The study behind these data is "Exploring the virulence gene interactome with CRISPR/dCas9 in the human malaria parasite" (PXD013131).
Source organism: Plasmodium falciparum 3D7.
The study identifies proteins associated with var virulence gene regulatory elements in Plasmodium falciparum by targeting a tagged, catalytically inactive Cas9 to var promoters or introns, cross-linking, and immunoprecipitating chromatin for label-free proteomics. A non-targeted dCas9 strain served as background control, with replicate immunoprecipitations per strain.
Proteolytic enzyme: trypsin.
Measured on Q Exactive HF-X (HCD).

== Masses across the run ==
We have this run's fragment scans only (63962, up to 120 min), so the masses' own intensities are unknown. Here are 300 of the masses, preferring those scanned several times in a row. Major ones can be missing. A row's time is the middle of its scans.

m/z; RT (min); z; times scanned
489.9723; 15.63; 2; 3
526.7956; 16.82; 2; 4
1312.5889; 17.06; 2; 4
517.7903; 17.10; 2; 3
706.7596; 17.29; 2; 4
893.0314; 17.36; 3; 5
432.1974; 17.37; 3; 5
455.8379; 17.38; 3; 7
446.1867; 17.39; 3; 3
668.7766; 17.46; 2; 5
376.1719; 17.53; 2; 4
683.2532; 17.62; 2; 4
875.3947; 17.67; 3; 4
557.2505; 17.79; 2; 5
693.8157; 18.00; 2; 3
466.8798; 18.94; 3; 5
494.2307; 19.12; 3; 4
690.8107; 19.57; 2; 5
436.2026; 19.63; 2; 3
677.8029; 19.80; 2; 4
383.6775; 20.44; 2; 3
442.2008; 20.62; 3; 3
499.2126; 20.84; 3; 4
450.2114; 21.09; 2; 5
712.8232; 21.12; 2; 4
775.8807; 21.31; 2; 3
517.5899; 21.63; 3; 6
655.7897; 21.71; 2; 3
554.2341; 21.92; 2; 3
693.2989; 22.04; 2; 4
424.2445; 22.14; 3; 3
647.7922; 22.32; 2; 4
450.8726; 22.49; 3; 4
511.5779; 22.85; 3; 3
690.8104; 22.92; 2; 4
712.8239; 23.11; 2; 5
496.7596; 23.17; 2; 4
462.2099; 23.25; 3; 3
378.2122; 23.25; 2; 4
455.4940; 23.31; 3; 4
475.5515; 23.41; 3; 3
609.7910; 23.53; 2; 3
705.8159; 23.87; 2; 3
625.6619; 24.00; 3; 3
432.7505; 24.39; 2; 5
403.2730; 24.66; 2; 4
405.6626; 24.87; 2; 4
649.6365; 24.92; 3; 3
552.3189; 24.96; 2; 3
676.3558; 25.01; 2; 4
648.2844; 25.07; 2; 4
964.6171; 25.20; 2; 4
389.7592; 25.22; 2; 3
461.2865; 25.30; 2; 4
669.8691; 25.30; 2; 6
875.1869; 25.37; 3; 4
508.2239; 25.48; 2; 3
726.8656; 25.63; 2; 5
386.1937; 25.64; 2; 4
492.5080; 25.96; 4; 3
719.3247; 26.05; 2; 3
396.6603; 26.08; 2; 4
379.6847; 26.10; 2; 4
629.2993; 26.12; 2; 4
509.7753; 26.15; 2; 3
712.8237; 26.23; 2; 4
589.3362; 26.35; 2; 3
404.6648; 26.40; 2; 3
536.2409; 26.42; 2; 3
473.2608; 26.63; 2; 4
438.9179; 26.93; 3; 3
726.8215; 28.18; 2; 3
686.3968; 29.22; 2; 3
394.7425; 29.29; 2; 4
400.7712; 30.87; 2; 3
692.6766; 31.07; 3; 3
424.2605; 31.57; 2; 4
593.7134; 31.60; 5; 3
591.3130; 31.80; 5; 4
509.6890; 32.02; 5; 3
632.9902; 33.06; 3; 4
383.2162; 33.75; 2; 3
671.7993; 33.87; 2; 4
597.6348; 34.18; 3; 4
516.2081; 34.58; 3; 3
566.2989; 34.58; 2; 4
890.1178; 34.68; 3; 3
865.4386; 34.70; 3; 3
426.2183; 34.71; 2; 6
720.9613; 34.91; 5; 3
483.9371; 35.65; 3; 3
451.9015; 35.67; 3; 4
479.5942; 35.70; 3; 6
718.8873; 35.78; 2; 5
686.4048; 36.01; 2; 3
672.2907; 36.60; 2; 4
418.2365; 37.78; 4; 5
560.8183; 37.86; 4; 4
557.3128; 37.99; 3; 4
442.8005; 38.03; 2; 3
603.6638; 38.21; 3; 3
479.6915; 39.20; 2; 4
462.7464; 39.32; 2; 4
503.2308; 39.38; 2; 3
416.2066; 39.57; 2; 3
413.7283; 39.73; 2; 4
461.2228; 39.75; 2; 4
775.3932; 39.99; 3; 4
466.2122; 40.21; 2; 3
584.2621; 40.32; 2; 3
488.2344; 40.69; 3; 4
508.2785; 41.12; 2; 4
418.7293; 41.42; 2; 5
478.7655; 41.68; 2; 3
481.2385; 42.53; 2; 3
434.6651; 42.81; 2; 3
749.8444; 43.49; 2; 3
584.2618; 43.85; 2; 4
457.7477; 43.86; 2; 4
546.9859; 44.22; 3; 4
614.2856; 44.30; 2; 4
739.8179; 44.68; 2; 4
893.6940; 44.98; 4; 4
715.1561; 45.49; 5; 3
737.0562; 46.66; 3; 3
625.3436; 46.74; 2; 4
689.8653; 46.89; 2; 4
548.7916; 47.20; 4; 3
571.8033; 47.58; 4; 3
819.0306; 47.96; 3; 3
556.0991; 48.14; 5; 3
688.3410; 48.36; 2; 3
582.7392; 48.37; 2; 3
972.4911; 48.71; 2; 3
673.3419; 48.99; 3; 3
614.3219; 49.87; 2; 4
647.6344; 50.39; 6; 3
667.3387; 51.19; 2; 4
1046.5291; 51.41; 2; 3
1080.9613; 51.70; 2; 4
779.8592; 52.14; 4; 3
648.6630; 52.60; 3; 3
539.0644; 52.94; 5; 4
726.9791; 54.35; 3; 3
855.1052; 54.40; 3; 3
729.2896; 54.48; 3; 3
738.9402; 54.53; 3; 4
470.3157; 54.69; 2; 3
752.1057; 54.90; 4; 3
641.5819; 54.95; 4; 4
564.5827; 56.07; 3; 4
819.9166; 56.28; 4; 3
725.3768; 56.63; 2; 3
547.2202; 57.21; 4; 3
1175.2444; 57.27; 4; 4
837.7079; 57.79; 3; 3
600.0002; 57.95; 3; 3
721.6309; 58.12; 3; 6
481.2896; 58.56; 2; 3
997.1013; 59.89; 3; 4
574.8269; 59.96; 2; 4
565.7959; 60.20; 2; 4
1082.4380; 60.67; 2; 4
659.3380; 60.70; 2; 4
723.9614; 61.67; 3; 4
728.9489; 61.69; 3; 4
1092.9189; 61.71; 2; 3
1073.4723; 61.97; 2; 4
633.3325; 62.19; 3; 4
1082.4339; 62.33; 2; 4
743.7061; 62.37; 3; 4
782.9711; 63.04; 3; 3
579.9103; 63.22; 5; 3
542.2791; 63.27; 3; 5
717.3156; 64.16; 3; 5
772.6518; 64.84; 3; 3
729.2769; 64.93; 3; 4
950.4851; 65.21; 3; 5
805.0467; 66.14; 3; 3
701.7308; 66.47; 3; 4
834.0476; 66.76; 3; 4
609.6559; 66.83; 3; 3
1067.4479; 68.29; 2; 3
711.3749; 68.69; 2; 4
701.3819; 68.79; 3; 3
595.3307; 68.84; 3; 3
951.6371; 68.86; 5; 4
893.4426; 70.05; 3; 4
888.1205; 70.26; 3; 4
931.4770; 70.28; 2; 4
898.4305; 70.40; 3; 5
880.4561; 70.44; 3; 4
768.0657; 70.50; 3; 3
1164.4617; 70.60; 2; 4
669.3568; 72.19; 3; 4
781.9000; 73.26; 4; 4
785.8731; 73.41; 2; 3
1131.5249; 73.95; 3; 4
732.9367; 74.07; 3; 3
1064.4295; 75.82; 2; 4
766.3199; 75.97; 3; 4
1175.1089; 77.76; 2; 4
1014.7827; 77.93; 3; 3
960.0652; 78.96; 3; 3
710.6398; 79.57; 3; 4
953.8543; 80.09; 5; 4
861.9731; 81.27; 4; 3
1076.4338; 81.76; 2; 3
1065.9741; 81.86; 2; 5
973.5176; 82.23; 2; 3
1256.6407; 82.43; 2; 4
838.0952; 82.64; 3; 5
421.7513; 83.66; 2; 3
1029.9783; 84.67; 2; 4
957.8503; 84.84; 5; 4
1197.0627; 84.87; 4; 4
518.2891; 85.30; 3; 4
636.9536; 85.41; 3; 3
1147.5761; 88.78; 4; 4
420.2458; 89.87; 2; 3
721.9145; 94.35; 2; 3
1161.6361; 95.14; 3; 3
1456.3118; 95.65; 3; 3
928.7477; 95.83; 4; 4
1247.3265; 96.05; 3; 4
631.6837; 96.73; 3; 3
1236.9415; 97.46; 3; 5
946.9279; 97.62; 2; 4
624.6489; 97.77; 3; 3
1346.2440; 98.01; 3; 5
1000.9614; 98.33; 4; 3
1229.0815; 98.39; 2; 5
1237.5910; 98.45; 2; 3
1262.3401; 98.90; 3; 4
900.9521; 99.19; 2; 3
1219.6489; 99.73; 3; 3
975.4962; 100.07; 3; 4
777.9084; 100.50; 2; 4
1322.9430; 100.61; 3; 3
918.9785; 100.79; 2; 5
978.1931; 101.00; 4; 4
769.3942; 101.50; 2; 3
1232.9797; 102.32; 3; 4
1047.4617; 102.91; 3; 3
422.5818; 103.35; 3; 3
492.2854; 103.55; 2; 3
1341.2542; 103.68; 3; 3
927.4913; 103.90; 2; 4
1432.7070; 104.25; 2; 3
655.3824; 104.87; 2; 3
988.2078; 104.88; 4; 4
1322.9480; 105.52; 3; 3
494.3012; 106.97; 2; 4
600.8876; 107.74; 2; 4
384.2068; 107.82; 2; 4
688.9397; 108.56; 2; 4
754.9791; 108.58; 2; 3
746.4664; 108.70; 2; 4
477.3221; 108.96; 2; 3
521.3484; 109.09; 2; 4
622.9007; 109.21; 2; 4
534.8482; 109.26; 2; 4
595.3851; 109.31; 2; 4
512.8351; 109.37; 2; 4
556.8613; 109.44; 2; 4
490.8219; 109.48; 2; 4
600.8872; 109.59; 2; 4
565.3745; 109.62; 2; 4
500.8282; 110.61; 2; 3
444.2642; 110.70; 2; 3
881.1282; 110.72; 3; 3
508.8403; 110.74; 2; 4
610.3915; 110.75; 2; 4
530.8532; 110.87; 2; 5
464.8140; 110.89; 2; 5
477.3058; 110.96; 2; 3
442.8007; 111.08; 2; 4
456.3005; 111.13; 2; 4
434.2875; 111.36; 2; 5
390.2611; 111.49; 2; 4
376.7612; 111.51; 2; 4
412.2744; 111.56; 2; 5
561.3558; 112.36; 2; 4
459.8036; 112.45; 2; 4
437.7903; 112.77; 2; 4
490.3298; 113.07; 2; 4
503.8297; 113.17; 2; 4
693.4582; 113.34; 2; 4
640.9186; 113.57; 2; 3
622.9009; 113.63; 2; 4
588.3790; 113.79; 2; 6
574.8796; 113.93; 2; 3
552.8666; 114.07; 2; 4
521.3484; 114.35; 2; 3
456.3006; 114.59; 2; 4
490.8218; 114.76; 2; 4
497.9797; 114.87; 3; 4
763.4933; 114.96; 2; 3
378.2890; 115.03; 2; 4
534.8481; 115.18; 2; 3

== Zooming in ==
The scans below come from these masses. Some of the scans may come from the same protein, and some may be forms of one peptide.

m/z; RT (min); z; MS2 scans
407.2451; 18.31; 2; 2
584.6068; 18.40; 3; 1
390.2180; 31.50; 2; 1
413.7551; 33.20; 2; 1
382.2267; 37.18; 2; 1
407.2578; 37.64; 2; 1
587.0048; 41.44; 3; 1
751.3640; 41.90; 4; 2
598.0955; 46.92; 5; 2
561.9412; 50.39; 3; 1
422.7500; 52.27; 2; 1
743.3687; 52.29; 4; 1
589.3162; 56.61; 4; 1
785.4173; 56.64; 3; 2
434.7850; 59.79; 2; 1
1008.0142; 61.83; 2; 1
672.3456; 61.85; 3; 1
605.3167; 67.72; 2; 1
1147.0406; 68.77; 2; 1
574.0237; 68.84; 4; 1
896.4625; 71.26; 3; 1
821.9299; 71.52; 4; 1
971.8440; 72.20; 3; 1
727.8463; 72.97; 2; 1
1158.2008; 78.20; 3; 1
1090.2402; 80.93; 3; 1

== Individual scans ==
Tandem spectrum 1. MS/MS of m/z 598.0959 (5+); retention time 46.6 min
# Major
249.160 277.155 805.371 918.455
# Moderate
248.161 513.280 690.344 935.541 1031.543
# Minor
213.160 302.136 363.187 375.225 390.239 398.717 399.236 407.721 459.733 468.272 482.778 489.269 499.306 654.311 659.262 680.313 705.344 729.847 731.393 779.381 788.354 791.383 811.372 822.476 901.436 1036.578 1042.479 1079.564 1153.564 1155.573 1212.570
Likeliest peptide: VIMSAPPKDDTPIYVM[Oxidation]GINHHQYDTK
Confidence in the match: 90%
Protein: Glyceraldehyde-3-phosphate dehydrogenase (PF3D7_1462800, Q8IKK7)
Interpreted peaks: 213.160: b2; 248.161: y2; 363.187: y3; 654.311: y5; 680.313: y11^2; 729.847: y12^2; 779.381: y13-CH4SO^2; 791.383: y6; 811.372: y13^2; 1042.479: y8; 1155.573: b11; 1212.570: y10

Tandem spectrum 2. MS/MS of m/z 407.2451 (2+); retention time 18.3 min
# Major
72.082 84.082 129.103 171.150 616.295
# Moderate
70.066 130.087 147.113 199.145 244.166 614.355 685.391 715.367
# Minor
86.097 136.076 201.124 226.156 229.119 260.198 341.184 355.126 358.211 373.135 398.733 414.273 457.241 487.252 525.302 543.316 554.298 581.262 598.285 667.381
Likeliest peptide: KAAEGPLK
Confidence in the match: 99%
Protein: Glyceraldehyde-3-phosphate dehydrogenase (PF3D7_1462800, Q8IKK7)
Interpreted peaks: 70.066: immonium P; 84.082: immonium K-NH3; 86.097: immonium L/I; 129.103: y1-H2O; 130.087: y1-NH3; 147.113: y1; 260.198: y2; 398.733: parent-NH3^2; 414.273: y4; 457.241: b5; 525.302: y5-H2O; 543.316: y5; 554.298: b6; 614.355: y6; 667.381: b7; 685.391: y7

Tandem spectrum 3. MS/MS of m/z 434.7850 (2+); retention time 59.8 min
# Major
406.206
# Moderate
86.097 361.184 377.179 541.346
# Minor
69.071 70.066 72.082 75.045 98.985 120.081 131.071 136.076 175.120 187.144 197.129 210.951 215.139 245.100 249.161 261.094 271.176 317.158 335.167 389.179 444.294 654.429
Likeliest peptide: LTIPGVLR
Confidence in the match: 99%
Protein: H/ACA ribonucleoprotein complex subunit 4, putative (PF3D7_1417500, Q8ILS0)
Interpreted peaks: 70.066: immonium P; 72.082: immonium V; 86.097: immonium L/I; 175.120: y1; 187.144: a2; 197.129: b2-H2O; 215.139: b2; 271.176: y5^2; 444.294: y4; 541.346: y5; 654.429: y6

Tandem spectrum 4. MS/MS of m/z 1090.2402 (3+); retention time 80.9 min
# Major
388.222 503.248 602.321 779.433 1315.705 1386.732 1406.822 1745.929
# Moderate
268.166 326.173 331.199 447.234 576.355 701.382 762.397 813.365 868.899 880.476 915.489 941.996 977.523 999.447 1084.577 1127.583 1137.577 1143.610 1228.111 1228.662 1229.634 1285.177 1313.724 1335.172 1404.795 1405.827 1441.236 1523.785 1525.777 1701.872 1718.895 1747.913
Likeliest peptide: VINDRFGIVEGLMTTVHASTANQLVVDGPSK
Confidence in the match: 90%
Protein: Glyceraldehyde-3-phosphate dehydrogenase (PF3D7_1462800, Q8IKK7)
Interpreted peaks: 331.199: y3; 388.222: y4; 503.248: y5; 602.321: y6; 701.382: y7; 762.397: y15^2; 915.489: b8; 941.996: b17^2; 977.523: b18^2; 1084.577: parent-NH3^3; 1127.583: y11; 1143.610: b10; 1228.111: b23^2; 1228.662: y12; 1313.724: b12; 1315.705: y13; 1386.732: y14; 1441.236: b27^2; 1523.785: y15; 1745.929: b16

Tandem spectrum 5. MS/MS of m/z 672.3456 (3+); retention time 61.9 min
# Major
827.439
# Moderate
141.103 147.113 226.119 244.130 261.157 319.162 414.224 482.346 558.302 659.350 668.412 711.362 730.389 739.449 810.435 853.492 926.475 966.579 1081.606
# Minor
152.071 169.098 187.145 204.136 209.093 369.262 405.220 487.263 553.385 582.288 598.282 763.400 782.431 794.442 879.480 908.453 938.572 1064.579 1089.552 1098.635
Likeliest peptide: YGTITQVYYVPATAQSPR
Confidence in the match: 90%
Protein: RNA-binding protein, putative (PF3D7_0823200, Q8IB66)
Interpreted peaks: 226.119: internal ATA-H2O; 244.130: internal ATA; 405.220: y8-H2O^2; 414.224: y8^2; 487.263: y4; 558.302: y5; 659.350: y6; 730.389: y7; 763.400: b7; 827.439: y8; 908.453: b8-H2O

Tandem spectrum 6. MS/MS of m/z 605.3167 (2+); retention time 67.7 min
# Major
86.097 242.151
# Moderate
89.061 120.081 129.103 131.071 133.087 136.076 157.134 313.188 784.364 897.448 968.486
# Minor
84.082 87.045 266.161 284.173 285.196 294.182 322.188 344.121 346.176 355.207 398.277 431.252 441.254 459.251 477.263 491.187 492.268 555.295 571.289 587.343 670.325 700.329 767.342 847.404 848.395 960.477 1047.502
Likeliest peptide: AGLALNDNFFK
Confidence in the match: 99%
Protein: Glyceraldehyde-3-phosphate dehydrogenase (PF3D7_1462800, Q8IKK7)
Interpreted peaks: 84.082: immonium K-NH3; 86.097: immonium L/I; 120.081: immonium F; 129.103: y1-H2O; 242.151: b3; 285.196: a4; 294.182: y2; 313.188: b4; 344.121: internal NDN; 441.254: y3; 491.187: internal NDNF; 555.295: y4; 670.325: y5; 767.342: y6-NH3; 784.364: y6; 897.448: y7; 968.486: y8

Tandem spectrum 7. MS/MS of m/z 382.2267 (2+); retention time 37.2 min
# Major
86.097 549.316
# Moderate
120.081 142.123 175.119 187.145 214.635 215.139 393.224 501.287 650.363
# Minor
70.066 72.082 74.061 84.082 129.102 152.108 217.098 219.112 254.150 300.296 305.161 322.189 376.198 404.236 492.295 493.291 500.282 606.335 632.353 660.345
Likeliest peptide: LTGVAFR
Confidence in the match: 99%
Protein: Glyceraldehyde-3-phosphate dehydrogenase (PF3D7_1462800, Q8IKK7)
Interpreted peaks: 72.082: immonium V; 74.061: immonium T; 86.097: immonium L/I; 120.081: immonium F; 175.119: y1; 187.145: a2; 215.139: b2; 219.112: internal AF; 254.150: b3-H2O; 305.161: y2-NH3; 322.189: y2; 376.198: y3-NH3; 393.224: y3; 492.295: y4; 549.316: y5; 632.353: y6-H2O; 650.363: y6

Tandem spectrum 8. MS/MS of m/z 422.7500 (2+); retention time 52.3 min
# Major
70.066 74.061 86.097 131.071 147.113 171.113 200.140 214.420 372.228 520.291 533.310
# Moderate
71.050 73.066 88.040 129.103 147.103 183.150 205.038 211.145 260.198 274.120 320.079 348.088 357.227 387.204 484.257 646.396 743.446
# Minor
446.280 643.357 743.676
Likeliest peptide: TPLSWIK
Confidence in the match: 99%
Protein: H/ACA ribonucleoprotein complex subunit 4, putative (PF3D7_1417500, Q8ILS0)
Interpreted peaks: 70.066: immonium P; 74.061: a1; 86.097: immonium L/I; 129.103: y1-H2O; 147.113: y1; 171.113: a2; 183.150: internal PL-CO; 211.145: internal PL; 260.198: y2; 274.120: internal SW; 372.228: y6^2; 387.204: internal LSW; 446.280: y3; 484.257: internal PLSW; 533.310: y4; 646.396: y5; 743.446: y6

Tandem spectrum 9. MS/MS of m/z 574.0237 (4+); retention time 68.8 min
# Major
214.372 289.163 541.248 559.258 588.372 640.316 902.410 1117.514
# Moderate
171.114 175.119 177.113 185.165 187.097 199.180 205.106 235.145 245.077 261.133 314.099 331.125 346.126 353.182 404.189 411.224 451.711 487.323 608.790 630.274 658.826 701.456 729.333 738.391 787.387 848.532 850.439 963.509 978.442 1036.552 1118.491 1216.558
Likeliest peptide: GILGYTEDEVVSQDFVHDNR
Confidence in the match: 99%
Protein: Glyceraldehyde-3-phosphate dehydrogenase (PF3D7_1462800, Q8IKK7)
Interpreted peaks: 171.114: b2; 175.119: y1; 245.077: internal ED; 289.163: y2; 331.125: internal SQD; 346.126: internal TED; 404.189: y3; 451.711: y7^2; 541.248: y4; 559.258: y9^2; 608.790: y10^2; 640.316: y5; 787.387: y6; 902.410: y7; 978.442: b9; 1117.514: y9

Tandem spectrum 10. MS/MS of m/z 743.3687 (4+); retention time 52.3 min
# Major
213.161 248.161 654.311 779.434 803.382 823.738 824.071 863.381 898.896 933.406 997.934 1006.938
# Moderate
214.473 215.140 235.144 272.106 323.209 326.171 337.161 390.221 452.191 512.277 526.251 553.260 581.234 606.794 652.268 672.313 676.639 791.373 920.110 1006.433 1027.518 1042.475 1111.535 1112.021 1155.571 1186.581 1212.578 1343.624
Compared with scan 1, the neutral mass is about 16.00 Da lighter. The peaks in common include scan 1's b2, b11, y2, y5, y6, y8 and y10. Moved by the same mass, divided by the ion's charge: that scan's y11^2 to 672.313, y13^2 to 803.382.
Likeliest peptide: VIMSAPPKDDTPIYVMGINHHQYDTK
Confidence in the match: 90%
Protein: Glyceraldehyde-3-phosphate dehydrogenase (PF3D7_1462800, Q8IKK7)
Interpreted peaks: 213.161: b2; 248.161: y2; 323.209: internal PPK; 526.251: y4; 553.260: internal PPKDD; 606.794: y10^2; 654.311: y5; 672.313: y11^2; 791.373: y6; 803.382: y13^2; 823.738: y21^3; 824.071: y21^3 M+1; 920.110: y24^3; 1042.475: y8; 1155.571: b11; 1186.581: y20^2; 1212.578: y10; 1343.624: y11

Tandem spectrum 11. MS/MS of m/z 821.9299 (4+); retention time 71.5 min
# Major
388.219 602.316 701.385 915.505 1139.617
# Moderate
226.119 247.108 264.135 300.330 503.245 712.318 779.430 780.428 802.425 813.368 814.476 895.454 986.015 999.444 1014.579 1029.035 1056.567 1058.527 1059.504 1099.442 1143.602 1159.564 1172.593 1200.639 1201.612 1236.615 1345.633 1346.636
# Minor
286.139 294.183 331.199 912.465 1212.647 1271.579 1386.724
Relative to scan 4, this peptide measures about 15.99 Da heavier. Recurring here: that scan's b8, b10, y3, y4, y5, y6, y7 and y14.
Likeliest peptide: VINDRFGIVEGLM[Oxidation]TTVHASTANQLVVDGPSK
Confidence in the match: 90%
Protein: Glyceraldehyde-3-phosphate dehydrogenase (PF3D7_1462800, Q8IKK7)
Interpreted peaks: 286.139: internal VEG; 331.199: y3; 388.219: y4; 503.245: y5; 602.316: y6; 701.385: y7; 802.425: b7; 814.476: y8; 915.505: b8; 1014.579: b9; 1029.035: b19^2; 1056.567: y10; 1143.602: b10; 1200.639: b11; 1386.724: y14

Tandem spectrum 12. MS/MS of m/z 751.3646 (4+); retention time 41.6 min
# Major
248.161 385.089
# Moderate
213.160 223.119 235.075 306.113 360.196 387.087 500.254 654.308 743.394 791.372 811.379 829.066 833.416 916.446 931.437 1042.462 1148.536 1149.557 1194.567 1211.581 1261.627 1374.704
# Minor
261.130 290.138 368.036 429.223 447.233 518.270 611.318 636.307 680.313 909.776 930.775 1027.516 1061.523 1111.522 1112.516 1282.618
Compared with scan 1, the neutral mass is about 15.99 Da heavier. Shared peaks include scan 1's b2, y2, y5, y6, y8, y11^2 and y13^2.
Likeliest peptide: VIM[Oxidation]SAPPKDDTPIYVM[Oxidation]GINHHQYDTK
Confidence in the match: 90%
Protein: Glyceraldehyde-3-phosphate dehydrogenase (PF3D7_1462800, Q8IKK7)
Interpreted peaks: 213.160: b2; 235.075: internal M[Oxidation]S; 248.161: y2; 261.130: internal IM[Oxidation]; 306.113: internal M[Oxidation]SA; 360.196: b3; 429.223: b4-H2O; 447.233: b4; 500.254: b5-H2O; 518.270: b5; 636.307: y5-H2O; 654.308: y5; 680.313: y11^2; 791.372: y6; 811.379: y13^2; 829.066: y21^3; 916.446: y15^2; 930.775: y24^3; 1042.462: y8; 1194.567: y20^2

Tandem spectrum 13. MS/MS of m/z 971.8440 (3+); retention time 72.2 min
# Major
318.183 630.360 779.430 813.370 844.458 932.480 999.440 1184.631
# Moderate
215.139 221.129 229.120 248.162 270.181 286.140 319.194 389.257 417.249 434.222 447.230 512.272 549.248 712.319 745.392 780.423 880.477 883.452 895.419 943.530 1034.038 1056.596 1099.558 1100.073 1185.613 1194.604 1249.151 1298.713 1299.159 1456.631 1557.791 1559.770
Likeliest peptide: FGIVEGLMTTVHASTANQLVVDGPSKGGK
Confidence in the match: 99%
Protein: Glyceraldehyde-3-phosphate dehydrogenase (PF3D7_1462800, Q8IKK7)
Interpreted peaks: 229.120: internal VE; 270.181: internal GIV; 286.140: internal VEG; 318.183: b3; 389.257: y4; 417.249: b4; 447.230: internal LMTT; 630.360: y7; 745.392: y8; 779.430: y16^2; 844.458: y9; 883.452: y18^2; 943.530: y10; 1034.038: y21^2; 1056.596: y11; 1099.558: y22^2; 1184.631: y24^2; 1249.151: y25^2; 1298.713: y13

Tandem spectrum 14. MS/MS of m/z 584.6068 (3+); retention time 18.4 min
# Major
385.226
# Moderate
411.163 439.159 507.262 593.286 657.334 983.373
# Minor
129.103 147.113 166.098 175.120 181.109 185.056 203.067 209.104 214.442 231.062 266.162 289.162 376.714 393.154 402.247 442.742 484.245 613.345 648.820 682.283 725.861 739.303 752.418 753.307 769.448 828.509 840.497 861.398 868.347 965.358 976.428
Likeliest peptide: DDAHKGDEDPNRLNR
Confidence in the match: 99%
Protein: Antigen UB05 (PF3D7_1038000.2, A0A143ZXE4)
Interpreted peaks: 175.120: y1; 181.109: internal AH-CO; 203.067: a2; 209.104: internal AH; 231.062: b2; 266.162: internal HK; 289.162: y2; 376.714: y6-NH3^2; 385.226: y6^2; 402.247: y3; 411.163: a4; 439.159: b4; 442.742: y7^2; 484.245: y12^3; 507.262: y8^2; 593.286: y10^2; 648.820: y11-NH3^2; 657.334: y11^2; 725.861: y12^2; 739.303: b7; 752.418: y6-NH3; 769.448: y6; 868.347: b8; 965.358: b9-H2O; 983.373: b9

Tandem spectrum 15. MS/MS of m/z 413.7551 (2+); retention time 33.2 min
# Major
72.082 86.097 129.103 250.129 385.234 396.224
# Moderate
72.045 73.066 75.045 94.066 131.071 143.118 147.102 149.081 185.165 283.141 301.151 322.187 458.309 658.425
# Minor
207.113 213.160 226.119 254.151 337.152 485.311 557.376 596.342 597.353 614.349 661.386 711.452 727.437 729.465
Likeliest peptide: VLEPQIK
Confidence in the match: 65%
Protein: DNA-directed RNA polymerase II subunit RPB3, putative (PF3D7_0923000, Q8I2S6), if the peptide is right
Interpreted peaks: 72.082: immonium V; 86.097: immonium L/I; 129.103: y1-H2O; 185.165: a2; 213.160: b2; 485.311: y4; 596.342: y5-H2O; 614.349: y5; 727.437: y6

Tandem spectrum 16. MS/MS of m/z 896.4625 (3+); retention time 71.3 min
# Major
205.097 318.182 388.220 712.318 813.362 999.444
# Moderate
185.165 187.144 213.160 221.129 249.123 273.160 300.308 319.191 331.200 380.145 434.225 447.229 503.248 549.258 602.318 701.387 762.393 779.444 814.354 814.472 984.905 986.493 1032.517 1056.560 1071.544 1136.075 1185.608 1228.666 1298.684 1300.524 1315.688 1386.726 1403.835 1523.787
Relative to scan 11, the neutral mass is about 597.32 Da lighter. Recurring here: that scan's y3, y4, y5, y6, y7, y8, y10 and y14. Shifted by that mass: that scan's b7 to 205.097 (b2 here), b8 to 318.182 (b3 here).
Likeliest peptide: FGIVEGLM[Oxidation]TTVHASTANQLVVDGPSK
Confidence in the match: 99%
Protein: Glyceraldehyde-3-phosphate dehydrogenase (PF3D7_1462800, Q8IKK7)
Interpreted peaks: 185.165: internal IV-CO; 205.097: b2; 213.160: internal IV; 318.182: b3; 331.200: y3; 388.220: y4; 503.248: y5; 602.318: y6; 701.387: y7; 762.393: y15^2; 814.472: y8; 986.493: y19^2; 1056.560: y10; 1071.544: y21^2; 1136.075: y22^2; 1185.608: y23^2; 1228.666: y12; 1315.688: y13; 1386.726: y14; 1523.787: y15

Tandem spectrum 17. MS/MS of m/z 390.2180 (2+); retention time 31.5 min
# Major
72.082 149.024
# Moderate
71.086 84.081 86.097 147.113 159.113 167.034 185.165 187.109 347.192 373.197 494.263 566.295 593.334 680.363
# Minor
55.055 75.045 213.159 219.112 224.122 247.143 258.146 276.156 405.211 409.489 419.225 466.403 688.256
Likeliest peptide: VSVFAEK
Confidence in the match: 99%
Protein: Glyceraldehyde-3-phosphate dehydrogenase (PF3D7_1462800, Q8IKK7)
Interpreted peaks: 72.082: immonium V; 84.081: immonium K-NH3; 147.113: y1; 159.113: a2; 187.109: b2; 219.112: internal FA; 247.143: internal VF; 258.146: y2-H2O; 276.156: y2; 347.192: y3; 405.211: internal SVFA; 494.263: y4; 593.334: y5; 680.363: y6

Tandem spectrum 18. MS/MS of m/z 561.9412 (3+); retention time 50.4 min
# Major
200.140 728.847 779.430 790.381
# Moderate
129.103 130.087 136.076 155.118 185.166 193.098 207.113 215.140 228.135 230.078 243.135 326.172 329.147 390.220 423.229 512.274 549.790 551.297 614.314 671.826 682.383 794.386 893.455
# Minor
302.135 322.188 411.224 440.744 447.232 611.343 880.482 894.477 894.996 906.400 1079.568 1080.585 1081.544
Likeliest peptide: NINDEYRLDQTFR
Confidence in the match: 99%
Protein: Glideosome associated protein with multiple membrane spans 3 (PF3D7_1406800, Q8IM26)
Interpreted peaks: 136.076: immonium Y; 200.140: a2; 228.135: b2; 230.078: internal ND; 322.188: y2; 549.790: y8^2; 551.297: y4; 614.314: y9^2; 671.826: y10^2; 728.847: y11^2; 1081.544: y8-NH3

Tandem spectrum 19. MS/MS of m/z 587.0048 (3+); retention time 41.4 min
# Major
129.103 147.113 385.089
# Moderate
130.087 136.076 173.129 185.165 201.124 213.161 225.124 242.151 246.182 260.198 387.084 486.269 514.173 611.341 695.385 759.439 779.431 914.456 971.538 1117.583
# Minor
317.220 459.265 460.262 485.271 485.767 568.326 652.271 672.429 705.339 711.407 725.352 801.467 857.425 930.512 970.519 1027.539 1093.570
Likeliest peptide: LQKPAKYEEVALEIK
Confidence in the match: 99%
Protein: Glyceraldehyde-3-phosphate dehydrogenase (PF3D7_1462800, Q8IKK7)
Interpreted peaks: 129.103: y1-H2O; 130.087: y1-NH3; 136.076: immonium Y; 147.113: y1; 225.124: b2-NH3; 242.151: b2; 260.198: y2; 611.341: y10^2; 672.429: y6; 695.385: y12^2; 759.439: y13^2; 801.467: y7; 930.512: y8; 1093.570: y9

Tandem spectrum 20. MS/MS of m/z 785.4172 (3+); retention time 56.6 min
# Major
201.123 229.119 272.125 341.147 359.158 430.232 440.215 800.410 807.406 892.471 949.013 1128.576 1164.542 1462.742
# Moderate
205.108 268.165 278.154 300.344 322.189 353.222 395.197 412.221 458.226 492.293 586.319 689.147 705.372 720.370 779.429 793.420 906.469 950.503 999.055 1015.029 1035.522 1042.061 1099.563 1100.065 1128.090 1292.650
Likeliest peptide: VGDSVIAIHGIKEEVSGGTNLMK
Confidence in the match: 99%
Protein: Pyruvate kinase (PF3D7_0626800, C6KTA4)
Interpreted peaks: 201.123: internal EV-CO; 229.119: internal EV; 272.125: b3; 278.154: y2; 322.189: internal AIH; 341.147: b4-H2O; 359.158: b4; 395.197: y8-H2O^2; 430.232: a5; 440.215: b5-H2O; 458.226: b5; 720.370: y7; 779.429: parent-H2O^3; 800.410: y15^2; 807.406: y8; 892.471: b9; 906.469: y9; 949.013: y18^2; 1035.522: y10; 1042.061: y20^2; 1099.563: y21^2; 1100.065: y21^2 M+1; 1128.090: y22^2; 1164.542: y11; 1292.650: y12; 1462.742: y14

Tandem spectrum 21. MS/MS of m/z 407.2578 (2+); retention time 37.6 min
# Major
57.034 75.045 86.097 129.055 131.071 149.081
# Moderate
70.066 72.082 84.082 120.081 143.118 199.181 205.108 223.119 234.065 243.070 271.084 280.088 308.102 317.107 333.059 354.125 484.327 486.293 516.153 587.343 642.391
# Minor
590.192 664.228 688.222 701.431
Likeliest peptide: IITPLEK
Confidence in the match: 45%
Protein: H/ACA ribonucleoprotein complex subunit 4, putative (PF3D7_1417500, Q8ILS0), if the peptide is right
Interpreted peaks: 70.066: immonium P; 84.082: immonium K-NH3; 86.097: immonium L/I; 199.181: a2; 486.293: y4; 587.343: y5

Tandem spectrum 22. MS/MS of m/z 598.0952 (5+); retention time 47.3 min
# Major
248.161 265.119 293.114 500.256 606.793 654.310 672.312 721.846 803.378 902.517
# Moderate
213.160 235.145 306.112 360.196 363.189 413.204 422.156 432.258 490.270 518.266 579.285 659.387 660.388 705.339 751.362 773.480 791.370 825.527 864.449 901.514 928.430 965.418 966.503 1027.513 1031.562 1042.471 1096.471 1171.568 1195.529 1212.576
The same precursor as scan 1. A modification may sit on another residue here, which would move the fragments between the two sites. The peaks in common include scan 1's b2, y2, y3, y5, y6, y8 and y10.
Likeliest peptide: VIM[Oxidation]SAPPKDDTPIYVMGINHHQYDTK
Confidence in the match: 99%
Protein: Glyceraldehyde-3-phosphate dehydrogenase (PF3D7_1462800, Q8IKK7)
Interpreted peaks: 213.160: b2; 248.161: y2; 306.112: internal M[Oxidation]SA; 360.196: b3; 363.189: y3; 490.270: a5; 500.256: b5-H2O; 518.266: b5; 606.793: y10^2; 654.310: y5; 672.312: y11^2; 721.846: y12^2; 791.370: y6; 803.378: y13^2; 928.430: y7; 1042.471: y8; 1171.568: b11; 1212.576: y10

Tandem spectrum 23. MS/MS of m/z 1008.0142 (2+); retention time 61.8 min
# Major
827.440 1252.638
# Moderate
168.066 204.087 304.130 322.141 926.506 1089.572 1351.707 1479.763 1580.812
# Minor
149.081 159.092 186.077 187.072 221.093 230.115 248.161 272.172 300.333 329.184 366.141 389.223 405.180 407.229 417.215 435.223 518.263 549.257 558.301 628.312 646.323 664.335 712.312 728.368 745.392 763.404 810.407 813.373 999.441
Same neutral mass as scan 5, at another charge and at about the same time. Recurring here: that scan's b7, y5 and y8.
Likeliest peptide: YGTITQVYYVPATAQSPR
Confidence in the match: 99%
Protein: RNA-binding protein, putative (PF3D7_0823200, Q8IB66)
Interpreted peaks: 221.093: b2; 230.115: internal TQ; 272.172: y2; 304.130: b3-H2O; 322.141: b3; 329.184: internal TQV; 407.229: a4; 417.215: b4-H2O; 435.223: b4; 518.263: b5-H2O; 558.301: y5; 646.323: b6-H2O; 664.335: b6; 745.392: b7-H2O; 763.404: b7; 810.407: y8-NH3; 827.440: y8; 926.506: y9; 1089.572: y10; 1252.638: y11; 1351.707: y12; 1479.763: y13; 1580.812: y14

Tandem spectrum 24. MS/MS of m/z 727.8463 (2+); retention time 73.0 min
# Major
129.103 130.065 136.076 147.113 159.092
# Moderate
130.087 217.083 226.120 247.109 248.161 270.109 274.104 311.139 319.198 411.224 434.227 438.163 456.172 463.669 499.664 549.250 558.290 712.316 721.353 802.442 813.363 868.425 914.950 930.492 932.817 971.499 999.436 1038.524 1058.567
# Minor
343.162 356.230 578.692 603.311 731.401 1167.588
Likeliest peptide: EASEGIFYFYTK
Confidence in the match: 99%
Protein: Transmembrane emp24 domain-containing protein, putative (PF3D7_0422100, Q8IFP5)
Interpreted peaks: 129.103: y1-H2O; 130.087: y1-NH3; 136.076: immonium Y; 147.113: y1; 248.161: y2; 270.109: b3-H2O; 274.104: internal SEG; 411.224: y3; 456.172: b5-H2O; 558.290: y4; 721.353: y5; 868.425: y6; 1038.524: y8; 1167.588: y9
Apparently also in the isolation window: NKLNDLEDALQQAKEDLAR [z=3] - 356.230: b3; 603.311: y5; 731.401: y6; 802.442: y7

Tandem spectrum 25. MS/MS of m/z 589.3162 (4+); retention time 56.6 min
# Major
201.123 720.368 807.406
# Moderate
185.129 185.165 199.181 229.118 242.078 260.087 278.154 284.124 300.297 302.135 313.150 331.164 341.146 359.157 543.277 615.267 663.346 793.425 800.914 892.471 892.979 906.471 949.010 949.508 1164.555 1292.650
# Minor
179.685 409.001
The same neutral mass as scan 20, in a different charge state and at about the same time. Shared peaks include that scan's b4, y2, y7, y8, y9, y11, y12 and y18^2.
Likeliest peptide: VGDSVIAIHGIKEEVSGGTNLMK
Confidence in the match: 99%
Protein: Pyruvate kinase (PF3D7_0626800, C6KTA4)
Interpreted peaks: 185.129: internal IA; 201.123: internal EV-CO; 229.118: internal EV; 242.078: internal GDS-H2O; 260.087: internal GDS; 278.154: y2; 284.124: internal DSV-H2O; 302.135: internal DSV; 341.146: b4-H2O; 359.157: b4; 663.346: y6; 720.368: y7; 807.406: y8; 892.471: y17^2; 892.979: y17^2 M+1; 906.471: y9; 949.010: y18^2; 949.508: b10; 1164.555: y11; 1292.650: y12

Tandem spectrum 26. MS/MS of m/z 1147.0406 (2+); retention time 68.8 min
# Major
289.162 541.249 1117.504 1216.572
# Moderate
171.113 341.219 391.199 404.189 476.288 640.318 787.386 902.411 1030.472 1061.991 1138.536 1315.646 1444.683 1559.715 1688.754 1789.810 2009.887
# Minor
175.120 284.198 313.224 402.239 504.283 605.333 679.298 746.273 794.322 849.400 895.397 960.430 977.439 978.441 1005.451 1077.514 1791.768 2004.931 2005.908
Same neutral mass as scan 9, in a different charge state and at about the same time. Recurring here: scan 9's y1, y2, y3, y4, y5, y6, y7 and y9.
Likeliest peptide: GILGYTEDEVVSQDFVHDNR
Confidence in the match: 99%
Protein: Glyceraldehyde-3-phosphate dehydrogenase (PF3D7_1462800, Q8IKK7)
Interpreted peaks: 171.113: b2; 175.120: y1; 284.198: b3; 289.162: y2; 313.224: a4; 341.219: b4; 404.189: y3; 476.288: a5; 504.283: b5; 541.249: y4; 605.333: b6; 640.318: y5; 787.386: y6; 849.400: b8; 895.397: y15^2; 902.411: y7; 960.430: b9-H2O; 978.441: b9; 1005.451: y17^2; 1030.472: y8; 1061.991: y18^2; 1077.514: b10; 1117.504: y9; 1138.536: parent-NH3^2; 1216.572: y10; 1315.646: y11; 1444.683: y12; 1559.715: y13; 1688.754: y14; 1789.810: y15; 2004.931: b18; 2009.887: y17

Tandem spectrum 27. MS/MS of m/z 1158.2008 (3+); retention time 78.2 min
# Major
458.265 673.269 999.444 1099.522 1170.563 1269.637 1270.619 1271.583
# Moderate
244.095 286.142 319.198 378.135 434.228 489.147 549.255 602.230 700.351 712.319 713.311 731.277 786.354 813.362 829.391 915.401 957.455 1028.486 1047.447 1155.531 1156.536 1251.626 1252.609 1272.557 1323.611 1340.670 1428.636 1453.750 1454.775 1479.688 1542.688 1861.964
Likeliest peptide: unidentified

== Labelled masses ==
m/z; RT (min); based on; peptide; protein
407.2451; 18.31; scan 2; KAAEGPLK; Glyceraldehyde-3-phosphate dehydrogenase (Q8IKK7)
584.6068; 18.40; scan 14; DDAHKGDEDPNRLNR; Antigen UB05 (A0A143ZXE4)
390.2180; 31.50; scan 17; VSVFAEK; Glyceraldehyde-3-phosphate dehydrogenase (Q8IKK7)
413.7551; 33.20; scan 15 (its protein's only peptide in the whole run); VLEPQIK (uncertain); DNA-directed RNA polymerase II subunit RPB3, putative (Q8I2S6), if the peptide is right (rests on one peptide)
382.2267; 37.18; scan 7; LTGVAFR; Glyceraldehyde-3-phosphate dehydrogenase (Q8IKK7)
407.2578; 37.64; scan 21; IITPLEK (only a guess); H/ACA ribonucleoprotein complex subunit 4, putative (Q8ILS0), if the peptide is right
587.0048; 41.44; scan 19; LQKPAKYEEVALEIK; Glyceraldehyde-3-phosphate dehydrogenase (Q8IKK7)
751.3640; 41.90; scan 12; VIM[Oxidation]SAPPKDDTPIYVM[Oxidation]GINHHQYDTK; Glyceraldehyde-3-phosphate dehydrogenase (Q8IKK7)
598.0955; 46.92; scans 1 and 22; VIM[Oxidation]SAPPKDDTPIYVMGINHHQYDTK; Glyceraldehyde-3-phosphate dehydrogenase (Q8IKK7)
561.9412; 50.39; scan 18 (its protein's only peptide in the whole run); NINDEYRLDQTFR; Glideosome associated protein with multiple membrane spans 3 (Q8IM26) (rests on one peptide)
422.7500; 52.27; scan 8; TPLSWIK; H/ACA ribonucleoprotein complex subunit 4, putative (Q8ILS0)
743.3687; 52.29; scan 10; VIMSAPPKDDTPIYVMGINHHQYDTK; Glyceraldehyde-3-phosphate dehydrogenase (Q8IKK7)
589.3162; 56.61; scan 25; VGDSVIAIHGIKEEVSGGTNLMK; Pyruvate kinase (C6KTA4)
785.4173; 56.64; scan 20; VGDSVIAIHGIKEEVSGGTNLMK; Pyruvate kinase (C6KTA4)
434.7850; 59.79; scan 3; LTIPGVLR; H/ACA ribonucleoprotein complex subunit 4, putative (Q8ILS0)
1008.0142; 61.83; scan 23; YGTITQVYYVPATAQSPR; RNA-binding protein, putative (Q8IB66)
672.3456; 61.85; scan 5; YGTITQVYYVPATAQSPR; RNA-binding protein, putative (Q8IB66)
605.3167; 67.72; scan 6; AGLALNDNFFK; Glyceraldehyde-3-phosphate dehydrogenase (Q8IKK7)
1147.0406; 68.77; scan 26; GILGYTEDEVVSQDFVHDNR; Glyceraldehyde-3-phosphate dehydrogenase (Q8IKK7)
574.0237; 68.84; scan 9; GILGYTEDEVVSQDFVHDNR; Glyceraldehyde-3-phosphate dehydrogenase (Q8IKK7)
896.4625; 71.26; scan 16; FGIVEGLM[Oxidation]TTVHASTANQLVVDGPSK; Glyceraldehyde-3-phosphate dehydrogenase (Q8IKK7)
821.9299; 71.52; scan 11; VINDRFGIVEGLM[Oxidation]TTVHASTANQLVVDGPSK; Glyceraldehyde-3-phosphate dehydrogenase (Q8IKK7)
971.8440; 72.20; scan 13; FGIVEGLMTTVHASTANQLVVDGPSKGGK; Glyceraldehyde-3-phosphate dehydrogenase (Q8IKK7)
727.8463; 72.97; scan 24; EASEGIFYFYTK; Transmembrane emp24 domain-containing protein, putative (Q8IFP5)
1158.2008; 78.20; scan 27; unknown; -
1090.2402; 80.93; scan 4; VINDRFGIVEGLMTTVHASTANQLVVDGPSK; Glyceraldehyde-3-phosphate dehydrogenase (Q8IKK7)

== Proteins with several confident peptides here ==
- Scans 1, 2, 4, 6, 7, 9, 10, 11, 12, 13, 16, 17, 19, 22 and 26: 10 peptides of Glyceraldehyde-3-phosphate dehydrogenase (PF3D7_1462800, Q8IKK7). These scans cover residues 74-80, 119-144, 164-197, 231-237, 252-294 and 302-312 of its 337 residues.
- Scans 3 and 8: 2 peptides of H/ACA ribonucleoprotein complex subunit 4, putative (PF3D7_1417500, Q8ILS0). These scans cover residues 287-294 and 380-386 of its 466 residues. Scan 21 may belong here too.